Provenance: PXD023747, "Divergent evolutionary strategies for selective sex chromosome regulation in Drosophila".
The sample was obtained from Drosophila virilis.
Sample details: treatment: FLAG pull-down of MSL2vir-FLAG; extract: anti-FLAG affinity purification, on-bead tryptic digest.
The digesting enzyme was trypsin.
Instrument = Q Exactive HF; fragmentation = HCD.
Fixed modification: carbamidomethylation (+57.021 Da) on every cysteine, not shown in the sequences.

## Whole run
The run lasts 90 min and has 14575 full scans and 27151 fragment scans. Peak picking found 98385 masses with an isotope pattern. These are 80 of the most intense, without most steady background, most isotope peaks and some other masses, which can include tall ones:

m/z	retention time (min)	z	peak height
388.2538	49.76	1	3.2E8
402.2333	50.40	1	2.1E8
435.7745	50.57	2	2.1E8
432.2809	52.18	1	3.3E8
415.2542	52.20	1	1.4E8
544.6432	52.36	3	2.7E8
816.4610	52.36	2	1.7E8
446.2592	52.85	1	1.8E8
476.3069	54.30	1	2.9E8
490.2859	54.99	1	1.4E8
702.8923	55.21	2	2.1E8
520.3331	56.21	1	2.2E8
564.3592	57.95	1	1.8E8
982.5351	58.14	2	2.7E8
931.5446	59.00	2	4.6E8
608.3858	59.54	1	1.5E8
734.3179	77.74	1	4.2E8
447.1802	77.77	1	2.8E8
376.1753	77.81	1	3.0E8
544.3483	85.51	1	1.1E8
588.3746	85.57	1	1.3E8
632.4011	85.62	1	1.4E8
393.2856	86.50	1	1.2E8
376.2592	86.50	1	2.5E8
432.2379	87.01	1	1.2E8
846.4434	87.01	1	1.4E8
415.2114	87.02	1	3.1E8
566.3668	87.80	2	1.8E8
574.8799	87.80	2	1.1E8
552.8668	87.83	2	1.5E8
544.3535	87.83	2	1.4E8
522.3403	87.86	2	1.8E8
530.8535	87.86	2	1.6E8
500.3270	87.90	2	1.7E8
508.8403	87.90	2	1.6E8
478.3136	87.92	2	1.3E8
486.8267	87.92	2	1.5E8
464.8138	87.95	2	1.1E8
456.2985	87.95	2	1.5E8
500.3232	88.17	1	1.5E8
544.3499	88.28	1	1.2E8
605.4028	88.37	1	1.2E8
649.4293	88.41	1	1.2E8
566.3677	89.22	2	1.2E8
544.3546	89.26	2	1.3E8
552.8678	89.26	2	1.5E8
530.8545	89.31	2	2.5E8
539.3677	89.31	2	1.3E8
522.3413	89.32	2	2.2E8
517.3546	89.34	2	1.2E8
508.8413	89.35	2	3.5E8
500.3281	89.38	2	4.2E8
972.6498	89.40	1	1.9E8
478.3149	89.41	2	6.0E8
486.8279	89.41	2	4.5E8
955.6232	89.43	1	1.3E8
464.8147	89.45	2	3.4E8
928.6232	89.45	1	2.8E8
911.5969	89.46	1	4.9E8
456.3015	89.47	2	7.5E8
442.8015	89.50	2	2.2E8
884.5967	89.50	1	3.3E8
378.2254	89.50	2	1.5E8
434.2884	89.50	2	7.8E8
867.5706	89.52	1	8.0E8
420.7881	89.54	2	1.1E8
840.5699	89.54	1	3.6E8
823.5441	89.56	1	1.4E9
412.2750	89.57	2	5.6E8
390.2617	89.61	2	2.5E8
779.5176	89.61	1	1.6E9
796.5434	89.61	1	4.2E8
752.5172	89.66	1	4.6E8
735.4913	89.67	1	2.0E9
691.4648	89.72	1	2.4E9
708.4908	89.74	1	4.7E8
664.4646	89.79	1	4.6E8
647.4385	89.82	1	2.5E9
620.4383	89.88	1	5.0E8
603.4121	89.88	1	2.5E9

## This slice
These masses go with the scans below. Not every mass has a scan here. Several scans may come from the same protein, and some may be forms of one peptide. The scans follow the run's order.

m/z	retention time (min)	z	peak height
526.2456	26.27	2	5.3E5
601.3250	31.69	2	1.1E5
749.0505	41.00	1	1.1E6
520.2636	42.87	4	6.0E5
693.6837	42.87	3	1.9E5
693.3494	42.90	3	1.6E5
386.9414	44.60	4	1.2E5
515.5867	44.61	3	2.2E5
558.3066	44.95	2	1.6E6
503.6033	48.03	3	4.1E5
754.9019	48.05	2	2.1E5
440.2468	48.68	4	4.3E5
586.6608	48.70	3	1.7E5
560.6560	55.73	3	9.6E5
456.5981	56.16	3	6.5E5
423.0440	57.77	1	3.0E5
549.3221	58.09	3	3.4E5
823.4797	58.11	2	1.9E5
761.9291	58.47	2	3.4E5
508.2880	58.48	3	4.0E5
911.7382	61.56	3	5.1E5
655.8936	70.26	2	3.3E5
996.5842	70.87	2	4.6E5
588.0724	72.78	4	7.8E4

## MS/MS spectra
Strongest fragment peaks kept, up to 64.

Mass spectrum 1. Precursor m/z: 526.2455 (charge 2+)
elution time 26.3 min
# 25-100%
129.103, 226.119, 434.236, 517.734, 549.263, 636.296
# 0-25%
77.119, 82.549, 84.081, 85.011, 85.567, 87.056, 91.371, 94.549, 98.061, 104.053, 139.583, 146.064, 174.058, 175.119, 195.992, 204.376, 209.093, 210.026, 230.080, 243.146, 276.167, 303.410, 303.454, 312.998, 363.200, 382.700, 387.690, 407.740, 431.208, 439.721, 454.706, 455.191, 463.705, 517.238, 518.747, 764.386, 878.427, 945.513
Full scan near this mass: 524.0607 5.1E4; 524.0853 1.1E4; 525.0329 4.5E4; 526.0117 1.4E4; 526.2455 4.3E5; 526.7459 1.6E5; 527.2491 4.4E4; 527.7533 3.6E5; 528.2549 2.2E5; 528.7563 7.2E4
Sequence: [Acetyl]-MNKSDASTR
Confidence: 99%
Marked peaks:
175.119	y1
276.167	y2
363.200	y3
434.236	y4
549.263	y5
636.296	y6
764.386	y7
382.700	y7 2+
878.427	y8
439.721	y8 2+
174.058	b1
431.208	y8-NH3 2+
146.064	a1
517.238	precursor-H2O 2+
517.734	precursor-NH3 2+
243.146	internal NK
84.081	immonium K-NH3
87.056	immonium N
104.053	immonium M

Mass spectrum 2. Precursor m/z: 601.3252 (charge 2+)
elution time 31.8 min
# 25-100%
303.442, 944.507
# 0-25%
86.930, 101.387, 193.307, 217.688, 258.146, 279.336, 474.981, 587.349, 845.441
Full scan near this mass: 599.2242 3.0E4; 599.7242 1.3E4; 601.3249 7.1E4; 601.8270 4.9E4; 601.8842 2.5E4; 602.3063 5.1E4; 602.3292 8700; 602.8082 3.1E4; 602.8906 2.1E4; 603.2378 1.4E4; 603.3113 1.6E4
Sequence: SAVVEEAKGSPK
Confidence: 90%
Marked peaks:
587.349	y6
845.441	y8
944.507	y9
258.146	b3

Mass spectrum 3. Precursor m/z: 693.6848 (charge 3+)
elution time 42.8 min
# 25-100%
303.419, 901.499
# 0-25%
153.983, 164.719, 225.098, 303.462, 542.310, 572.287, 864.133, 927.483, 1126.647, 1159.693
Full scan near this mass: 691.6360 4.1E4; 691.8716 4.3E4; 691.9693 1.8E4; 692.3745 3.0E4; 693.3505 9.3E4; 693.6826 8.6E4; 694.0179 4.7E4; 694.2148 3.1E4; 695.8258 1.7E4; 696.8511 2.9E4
Sequence: SHNNAYHQPKPYVPAAQR at M+1
Confidence: 60%
Close rivals: something else, probability 40%
Marked peaks:
542.310	y5
901.499	y8
1126.647	y10
927.483	y16 2+
225.098	b2

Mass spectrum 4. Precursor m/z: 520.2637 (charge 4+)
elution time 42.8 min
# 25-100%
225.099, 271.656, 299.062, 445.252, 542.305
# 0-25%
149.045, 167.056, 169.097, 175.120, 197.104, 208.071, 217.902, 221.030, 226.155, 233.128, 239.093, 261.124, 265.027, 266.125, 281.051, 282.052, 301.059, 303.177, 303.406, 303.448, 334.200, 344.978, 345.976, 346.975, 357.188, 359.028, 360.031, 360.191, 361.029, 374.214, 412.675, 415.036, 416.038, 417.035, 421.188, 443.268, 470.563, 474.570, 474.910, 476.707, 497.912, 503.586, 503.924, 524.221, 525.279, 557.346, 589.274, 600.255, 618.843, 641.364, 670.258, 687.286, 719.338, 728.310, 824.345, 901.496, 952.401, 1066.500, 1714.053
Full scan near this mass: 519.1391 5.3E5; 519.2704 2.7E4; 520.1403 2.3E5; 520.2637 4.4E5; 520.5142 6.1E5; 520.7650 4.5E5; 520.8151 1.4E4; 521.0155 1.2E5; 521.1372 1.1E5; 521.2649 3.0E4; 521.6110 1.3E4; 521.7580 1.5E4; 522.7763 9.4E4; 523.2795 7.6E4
Sequence: SHNNAYHQPKPYVPAAQR
Confidence: 99%
Marked peaks:
175.120	y1
303.177	y2
374.214	y3
445.252	y4
542.305	y5
271.656	y5 2+
901.496	y8
225.099	b2
524.221	b5
687.286	b6
824.345	b7
412.675	b7 2+
952.401	b8
476.707	b8 2+
589.274	b10 2+
719.338	b12 2+
357.188	y3-NH3
525.279	y5-NH3
670.258	b6-NH3
197.104	a2
169.097	internal PA
226.155	internal PK
233.128	internal PY-CO
261.124	internal PY
266.125	internal HQ
360.191	internal PYV

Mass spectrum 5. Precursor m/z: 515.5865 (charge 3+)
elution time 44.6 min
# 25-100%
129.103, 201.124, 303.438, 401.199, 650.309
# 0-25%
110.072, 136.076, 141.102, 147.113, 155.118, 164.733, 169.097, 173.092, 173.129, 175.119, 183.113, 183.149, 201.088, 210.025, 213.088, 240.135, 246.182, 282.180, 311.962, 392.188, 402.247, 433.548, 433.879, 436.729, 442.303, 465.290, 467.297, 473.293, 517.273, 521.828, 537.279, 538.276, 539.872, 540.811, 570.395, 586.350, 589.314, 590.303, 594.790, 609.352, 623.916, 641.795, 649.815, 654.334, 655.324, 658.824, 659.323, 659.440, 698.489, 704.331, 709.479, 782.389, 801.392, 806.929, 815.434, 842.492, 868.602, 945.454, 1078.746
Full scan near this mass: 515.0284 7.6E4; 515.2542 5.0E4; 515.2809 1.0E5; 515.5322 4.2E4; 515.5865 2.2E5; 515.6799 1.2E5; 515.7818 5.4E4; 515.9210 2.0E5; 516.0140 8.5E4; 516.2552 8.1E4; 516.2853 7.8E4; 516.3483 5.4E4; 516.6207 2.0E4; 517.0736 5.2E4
Sequence: DIQDKYQHDINR
Confidence: 99%
Marked peaks:
175.119	y1
402.247	y3
517.273	y4
654.334	y5
782.389	y6
945.454	y7
537.279	y8 2+
594.790	y9 2+
658.824	y10 2+
649.815	y10-H2O 2+
650.309	y10-NH3 2+
201.124	a2
110.072	immonium H
136.076	immonium Y
659.323	y10 2+ isotope
Another precursor seems to contribute: KVAPAPLAVKKPVVK (3+), giving y1 147.113, y2 246.182, y4 442.303, b5 467.297, y5 570.395, y6 698.489, y8 868.602

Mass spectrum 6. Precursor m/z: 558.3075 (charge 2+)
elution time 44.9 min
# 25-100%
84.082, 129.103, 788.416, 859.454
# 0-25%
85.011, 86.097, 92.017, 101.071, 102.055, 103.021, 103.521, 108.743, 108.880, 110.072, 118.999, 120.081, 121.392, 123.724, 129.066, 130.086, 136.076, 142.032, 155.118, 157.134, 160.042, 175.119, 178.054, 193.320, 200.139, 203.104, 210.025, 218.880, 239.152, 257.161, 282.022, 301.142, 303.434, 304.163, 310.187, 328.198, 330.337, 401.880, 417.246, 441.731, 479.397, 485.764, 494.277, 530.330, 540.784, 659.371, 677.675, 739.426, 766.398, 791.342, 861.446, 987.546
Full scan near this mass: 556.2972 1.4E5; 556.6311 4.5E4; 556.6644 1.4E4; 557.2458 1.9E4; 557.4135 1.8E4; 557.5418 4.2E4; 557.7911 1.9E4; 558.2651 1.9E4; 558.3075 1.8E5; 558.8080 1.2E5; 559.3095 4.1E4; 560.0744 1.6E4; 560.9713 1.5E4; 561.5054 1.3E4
Sequence: GAKAEEILER
Confidence: 99%
Marked peaks:
175.119	y1
304.163	y2
417.246	y3
530.330	y4
659.371	y5
788.416	y6
859.454	y7
987.546	y8
494.277	y8 2+
129.066	b2
257.161	b3
328.198	b4
485.764	y8-NH3 2+
239.152	b3-H2O
310.187	b4-H2O
101.071	a2
200.139	internal AK
84.082	immonium K-NH3
86.097	immonium L/I
102.055	immonium E

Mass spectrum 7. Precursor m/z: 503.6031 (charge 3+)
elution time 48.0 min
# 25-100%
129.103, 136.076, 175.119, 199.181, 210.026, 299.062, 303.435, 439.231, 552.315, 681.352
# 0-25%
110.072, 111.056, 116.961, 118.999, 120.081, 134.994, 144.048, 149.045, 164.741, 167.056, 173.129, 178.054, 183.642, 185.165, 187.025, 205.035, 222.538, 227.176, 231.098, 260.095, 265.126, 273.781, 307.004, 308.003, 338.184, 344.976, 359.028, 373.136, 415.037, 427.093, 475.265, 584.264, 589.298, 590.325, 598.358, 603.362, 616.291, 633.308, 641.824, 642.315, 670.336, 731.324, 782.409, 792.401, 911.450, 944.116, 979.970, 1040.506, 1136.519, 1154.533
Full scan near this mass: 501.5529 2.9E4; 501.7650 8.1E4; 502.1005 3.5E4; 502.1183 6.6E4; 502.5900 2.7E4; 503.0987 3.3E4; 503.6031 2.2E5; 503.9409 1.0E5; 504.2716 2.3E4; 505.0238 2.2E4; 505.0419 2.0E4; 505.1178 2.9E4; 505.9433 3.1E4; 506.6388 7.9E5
Sequence: IIKNEETELTYR
Confidence: 99%
Marked peaks:
175.119	y1
338.184	y2
439.231	y3
552.315	y4
681.352	y5
782.409	y6
911.450	y7
1154.533	y9
641.824	y10 2+
227.176	b2
598.358	b5
1136.519	y9-H2O
633.308	y10-NH3 2+
199.181	a2
231.098	internal ET
373.136	internal NEE
136.076	immonium Y

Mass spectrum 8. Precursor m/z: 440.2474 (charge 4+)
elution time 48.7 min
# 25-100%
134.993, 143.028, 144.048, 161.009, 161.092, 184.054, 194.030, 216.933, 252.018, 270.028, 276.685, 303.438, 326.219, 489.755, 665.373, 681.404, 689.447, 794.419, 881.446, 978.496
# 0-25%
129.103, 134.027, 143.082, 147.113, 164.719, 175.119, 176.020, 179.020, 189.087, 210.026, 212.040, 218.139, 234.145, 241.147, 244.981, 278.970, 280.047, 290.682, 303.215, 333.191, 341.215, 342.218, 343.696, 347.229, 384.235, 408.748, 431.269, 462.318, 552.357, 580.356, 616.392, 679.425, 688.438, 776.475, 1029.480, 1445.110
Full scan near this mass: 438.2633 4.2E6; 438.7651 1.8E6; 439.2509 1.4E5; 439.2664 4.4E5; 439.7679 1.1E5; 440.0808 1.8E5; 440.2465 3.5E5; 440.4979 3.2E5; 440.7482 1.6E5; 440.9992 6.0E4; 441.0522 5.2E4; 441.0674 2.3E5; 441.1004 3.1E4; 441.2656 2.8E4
Sequence: VGGRIPVTPSESFQKR
Confidence: 99%
Marked peaks:
175.119	y1
303.215	y2
431.269	y3
665.373	y5
333.191	y5 2+
794.419	y6
881.446	y7
978.496	y8
489.755	y8 2+
580.356	b6
290.682	b6 2+
679.425	b7
129.103	a2
384.235	internal GGRI

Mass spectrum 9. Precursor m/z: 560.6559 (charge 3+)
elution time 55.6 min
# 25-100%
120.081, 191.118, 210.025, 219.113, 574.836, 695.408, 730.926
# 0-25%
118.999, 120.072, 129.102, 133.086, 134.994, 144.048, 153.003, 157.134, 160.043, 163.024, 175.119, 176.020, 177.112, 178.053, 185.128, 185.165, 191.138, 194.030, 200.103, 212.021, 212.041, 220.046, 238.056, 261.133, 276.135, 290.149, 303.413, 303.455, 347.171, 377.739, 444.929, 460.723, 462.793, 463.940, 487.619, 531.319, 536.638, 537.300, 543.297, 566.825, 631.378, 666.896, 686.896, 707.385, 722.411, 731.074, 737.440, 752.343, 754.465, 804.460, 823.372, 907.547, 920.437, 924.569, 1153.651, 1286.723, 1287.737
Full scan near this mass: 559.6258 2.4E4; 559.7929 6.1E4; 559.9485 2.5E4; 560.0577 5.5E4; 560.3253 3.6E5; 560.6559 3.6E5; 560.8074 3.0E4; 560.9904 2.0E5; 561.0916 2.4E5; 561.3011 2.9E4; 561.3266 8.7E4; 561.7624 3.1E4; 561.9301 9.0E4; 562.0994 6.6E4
Sequence: AFAGAISHGLPNIVRR at M+1
Confidence: 99%
Marked peaks:
175.119	y1
754.465	y6
377.739	y6 2+
924.569	y8
462.793	y8 2+
531.319	y9 2+
574.836	y10 2+
631.378	y11 2+
666.896	y12 2+
695.408	y13 2+
463.940	y13 3+
730.926	y14 2+
487.619	y14 3+
804.460	y15 2+
219.113	b2
290.149	b3
347.171	b4
737.440	y6-NH3
907.547	y8-NH3
686.896	y13-NH3 2+
722.411	y14-NH3 2+
191.118	a2
157.134	internal AI-CO
185.128	internal AI
200.103	internal AGA
276.135	internal FAG
120.081	immonium F

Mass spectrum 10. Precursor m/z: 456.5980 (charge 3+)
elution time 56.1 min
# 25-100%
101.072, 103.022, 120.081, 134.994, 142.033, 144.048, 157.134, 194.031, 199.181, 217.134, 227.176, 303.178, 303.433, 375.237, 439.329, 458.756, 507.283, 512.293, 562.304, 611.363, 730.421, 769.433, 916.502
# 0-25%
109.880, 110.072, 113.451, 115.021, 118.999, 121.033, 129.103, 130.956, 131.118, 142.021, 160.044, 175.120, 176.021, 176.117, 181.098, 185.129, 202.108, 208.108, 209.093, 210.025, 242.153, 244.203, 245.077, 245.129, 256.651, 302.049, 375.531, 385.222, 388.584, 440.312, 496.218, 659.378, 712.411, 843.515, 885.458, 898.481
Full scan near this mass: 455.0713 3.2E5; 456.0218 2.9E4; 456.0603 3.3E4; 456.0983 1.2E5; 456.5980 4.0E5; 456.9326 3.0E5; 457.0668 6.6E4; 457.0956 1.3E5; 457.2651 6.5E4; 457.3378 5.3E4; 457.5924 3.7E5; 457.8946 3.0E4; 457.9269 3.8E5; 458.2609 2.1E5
Sequence: LLQPFGTVHSIR
Confidence: 99%
Marked peaks:
175.120	y1
375.237	y3
512.293	y4
256.651	y4 2+
611.363	y5
712.411	y6
769.433	y7
385.222	y7 2+
916.502	y8
458.756	y8 2+
507.283	y9 2+
227.176	b2
898.481	y8-H2O
562.304	y10-H2O 2+
199.181	a2
217.134	internal PF-CO
242.153	internal LQ
245.129	internal PF
101.072	immonium Q
110.072	immonium H
120.081	immonium F

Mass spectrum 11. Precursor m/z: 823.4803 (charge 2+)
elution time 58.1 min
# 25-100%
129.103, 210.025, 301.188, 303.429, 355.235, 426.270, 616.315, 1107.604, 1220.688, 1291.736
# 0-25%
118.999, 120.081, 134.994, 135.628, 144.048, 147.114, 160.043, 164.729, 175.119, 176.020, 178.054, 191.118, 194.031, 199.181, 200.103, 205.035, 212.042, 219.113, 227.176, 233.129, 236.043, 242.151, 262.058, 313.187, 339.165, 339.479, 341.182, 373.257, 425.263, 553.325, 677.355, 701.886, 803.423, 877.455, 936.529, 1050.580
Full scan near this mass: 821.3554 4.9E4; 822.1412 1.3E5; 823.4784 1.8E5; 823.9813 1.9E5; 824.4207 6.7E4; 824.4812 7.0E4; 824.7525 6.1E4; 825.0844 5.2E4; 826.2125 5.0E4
Sequence: LLQAIGNLGNVQHIR
Confidence: 99%
Marked peaks:
175.119	y1
425.263	y3
553.325	y4
936.529	y8
1050.580	y9
1107.604	y10
1220.688	y11
1291.736	y12
227.176	b2
355.235	b3
426.270	b4
701.886	y13-NH3 2+
199.181	a2
200.103	internal QA
242.151	internal LQ
313.187	internal LQA

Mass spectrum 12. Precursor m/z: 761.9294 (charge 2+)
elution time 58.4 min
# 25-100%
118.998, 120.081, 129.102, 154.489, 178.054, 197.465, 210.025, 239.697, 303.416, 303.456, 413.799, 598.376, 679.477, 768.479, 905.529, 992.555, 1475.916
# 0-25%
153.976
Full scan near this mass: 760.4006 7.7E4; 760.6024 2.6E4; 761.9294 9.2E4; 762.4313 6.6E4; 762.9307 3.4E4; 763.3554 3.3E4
Sequence: AFAGAISHGLPNIVR
Confidence: 90%
Marked peaks:
598.376	y5
768.479	y7
905.529	y8
992.555	y9
120.081	immonium F

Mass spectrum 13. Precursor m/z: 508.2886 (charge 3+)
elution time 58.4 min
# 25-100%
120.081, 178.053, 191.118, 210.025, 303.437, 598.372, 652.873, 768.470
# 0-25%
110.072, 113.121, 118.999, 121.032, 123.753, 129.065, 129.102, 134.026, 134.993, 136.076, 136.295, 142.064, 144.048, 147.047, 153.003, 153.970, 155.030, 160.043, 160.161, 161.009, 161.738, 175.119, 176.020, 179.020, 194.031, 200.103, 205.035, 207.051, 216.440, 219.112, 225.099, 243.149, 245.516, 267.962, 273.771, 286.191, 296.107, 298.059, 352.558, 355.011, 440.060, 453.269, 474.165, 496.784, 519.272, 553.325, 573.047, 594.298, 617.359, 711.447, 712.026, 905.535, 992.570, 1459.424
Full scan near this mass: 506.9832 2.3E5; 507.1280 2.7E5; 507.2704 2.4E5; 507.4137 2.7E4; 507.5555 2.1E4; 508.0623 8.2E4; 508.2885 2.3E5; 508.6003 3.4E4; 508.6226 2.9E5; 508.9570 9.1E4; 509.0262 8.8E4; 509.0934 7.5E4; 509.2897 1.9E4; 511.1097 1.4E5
Same neutral mass as scan 12, in a different charge state and at about the same time. Recurring here: that scan's y5, y7, y8 and y9.
Sequence: AFAGAISHGLPNIVR
Confidence: 99%
Marked peaks:
175.119	y1
598.372	y5
711.447	y6
768.470	y7
905.535	y8
453.269	y8 2+
992.570	y9
496.784	y9 2+
553.325	y10 2+
617.359	y12 2+
652.873	y13 2+
219.112	b2
191.118	a2
129.065	internal AG
200.103	internal AGA
225.099	internal SH
110.072	immonium H
120.081	immonium F

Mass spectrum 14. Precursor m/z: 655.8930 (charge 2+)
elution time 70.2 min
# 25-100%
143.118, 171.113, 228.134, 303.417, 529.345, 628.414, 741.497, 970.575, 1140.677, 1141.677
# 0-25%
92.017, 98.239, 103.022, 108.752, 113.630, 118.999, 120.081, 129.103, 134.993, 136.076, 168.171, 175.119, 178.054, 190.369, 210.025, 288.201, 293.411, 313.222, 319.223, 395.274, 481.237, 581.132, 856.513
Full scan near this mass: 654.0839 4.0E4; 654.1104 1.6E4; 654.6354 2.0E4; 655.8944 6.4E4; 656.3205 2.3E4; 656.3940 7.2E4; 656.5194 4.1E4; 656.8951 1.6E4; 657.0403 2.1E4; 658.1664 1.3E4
Sequence: AVGLNDLVQILR
Confidence: 99%
Marked peaks:
175.119	y1
288.201	y2
529.345	y4
628.414	y5
741.497	y6
970.575	y8
1140.677	y10
171.113	b2
228.134	b3
143.118	a2
1141.677	y10 isotope

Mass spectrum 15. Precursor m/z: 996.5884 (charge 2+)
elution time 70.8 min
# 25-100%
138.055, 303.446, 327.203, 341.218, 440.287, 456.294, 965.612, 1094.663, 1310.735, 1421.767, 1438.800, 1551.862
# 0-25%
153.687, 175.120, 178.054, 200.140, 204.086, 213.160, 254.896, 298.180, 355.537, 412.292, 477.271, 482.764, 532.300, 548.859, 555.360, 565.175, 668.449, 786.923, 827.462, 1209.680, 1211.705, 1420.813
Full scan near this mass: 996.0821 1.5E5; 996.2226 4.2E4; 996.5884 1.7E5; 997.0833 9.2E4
Sequence: LVNLLQTDEPSIIVPALR at M+1
Confidence: 99%
Marked peaks:
175.120	y1
456.294	y4
555.360	y5
668.449	y6
965.612	y9
1094.663	y10
1209.680	y11
1310.735	y12
1438.800	y13
1551.862	y14
213.160	b2
327.203	b3
440.287	b4
1421.767	y13-NH3
412.292	a4
341.218	internal NLL

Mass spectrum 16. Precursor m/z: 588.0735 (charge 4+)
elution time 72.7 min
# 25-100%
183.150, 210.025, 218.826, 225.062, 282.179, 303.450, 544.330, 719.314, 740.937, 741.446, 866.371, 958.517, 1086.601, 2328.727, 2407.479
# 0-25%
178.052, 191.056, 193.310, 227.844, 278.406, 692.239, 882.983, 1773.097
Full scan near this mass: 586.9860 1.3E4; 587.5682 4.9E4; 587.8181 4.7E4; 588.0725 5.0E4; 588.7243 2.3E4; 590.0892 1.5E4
Sequence: SRMESQFPLALKLIDEALER at M+3
Confidence: 60%
Close rivals: something else, probability 40%
Marked peaks:
958.517	y8
1086.601	y9
740.937	y13 2+
719.314	b6
866.371	b7
282.179	internal PLA

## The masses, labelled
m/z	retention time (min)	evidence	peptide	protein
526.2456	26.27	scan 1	[Acetyl]-MNKSDASTR	Dvir\alphaKap2
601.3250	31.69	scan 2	SAVVEEAKGSPK	RRM domain-containing protein (B4M006)
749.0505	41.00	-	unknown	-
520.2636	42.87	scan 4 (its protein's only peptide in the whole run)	SHNNAYHQPKPYVPAAQR	K Homology domain-containing protein (B4LMZ1) (rests on one peptide)
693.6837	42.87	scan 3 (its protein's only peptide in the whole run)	SHNNAYHQPKPYVPAAQR at M+1 (uncertain)	K Homology domain-containing protein (B4LMZ1), if the peptide is right (rests on one peptide)
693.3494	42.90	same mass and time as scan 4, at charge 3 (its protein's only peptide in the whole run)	SHNNAYHQPKPYVPAAQR	K Homology domain-containing protein (B4LMZ1) (rests on one peptide)
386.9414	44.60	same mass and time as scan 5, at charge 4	DIQDKYQHDINR	long-chain-fatty-acid--CoA ligase (B4LNB5)
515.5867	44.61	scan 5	DIQDKYQHDINR	long-chain-fatty-acid--CoA ligase (B4LNB5)
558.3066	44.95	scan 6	GAKAEEILER	Large ribosomal subunit protein uL5 (A0A0Q9WFK3)
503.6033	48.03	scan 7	IIKNEETELTYR	long-chain-fatty-acid--CoA ligase (B4LNB5)
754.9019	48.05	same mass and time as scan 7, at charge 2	IIKNEETELTYR	long-chain-fatty-acid--CoA ligase (B4LNB5)
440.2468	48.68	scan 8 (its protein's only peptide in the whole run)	VGGRIPVTPSESFQKR	glutamate dehydrogenase [NAD(P)(+)] (B4M0C5) (rests on one peptide)
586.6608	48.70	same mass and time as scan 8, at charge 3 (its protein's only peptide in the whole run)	VGGRIPVTPSESFQKR	glutamate dehydrogenase [NAD(P)(+)] (B4M0C5) (rests on one peptide)
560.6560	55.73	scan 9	AFAGAISHGLPNIVRR at M+1	Cytochrome b-c1 complex subunit 8 (B4LFR8)
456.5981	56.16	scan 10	LLQPFGTVHSIR	RRM domain-containing protein (B4M006)
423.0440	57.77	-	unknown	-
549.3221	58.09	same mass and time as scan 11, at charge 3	LLQAIGNLGNVQHIR	U3 small nucleolar RNA-associated protein 14 homolog A (B4LH91)
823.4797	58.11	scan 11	LLQAIGNLGNVQHIR	U3 small nucleolar RNA-associated protein 14 homolog A (B4LH91)
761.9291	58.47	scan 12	AFAGAISHGLPNIVR	Cytochrome b-c1 complex subunit 8 (B4LFR8)
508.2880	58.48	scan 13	AFAGAISHGLPNIVR	Cytochrome b-c1 complex subunit 8 (B4LFR8)
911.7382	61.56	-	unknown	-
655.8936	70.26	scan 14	AVGLNDLVQILR	U3 small nucleolar RNA-associated protein 14 homolog A (B4LH91)
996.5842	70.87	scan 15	LVNLLQTDEPSIIVPALR at M+1	Dvir\alphaKap2
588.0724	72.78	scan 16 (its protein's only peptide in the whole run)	SRMESQFPLALKLIDEALER at M+3 (uncertain)	K Homology domain-containing protein (B4LMZ1), if the peptide is right (rests on one peptide)

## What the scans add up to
- Scans 1 and 15: 2 peptides of Alpha Karyopherin-2 (Dvir\alphaKap2, B4M9E0). These scans cover residues 1-9 and 286-303 of its 921 residues.
- Scans 2 and 10: 2 peptides of RRM domain-containing protein (Dvir\GJ23196, B4M006). These scans cover residues 48-59 and 178-189 of its 439 residues.
- Scans 5 and 7: 2 peptides of long-chain-fatty-acid--CoA ligase (Dvir\GJ21833, B4LNB5). These scans cover residues 78-89 and 722-733 of its 737 residues.
- Scans 9, 12 and 13: 2 peptides of Cytochrome b-c1 complex subunit 8 (Dvir\GJ13165, B4LFR8). These scans cover residues 33-48 of its 89 residues.
- Scans 11 and 14: 2 peptides of U3 small nucleolar RNA-associated protein 14 homolog A (Dvir\GJ13870, B4LH91). These scans cover residues 16-30 and 59-70 of its 756 residues.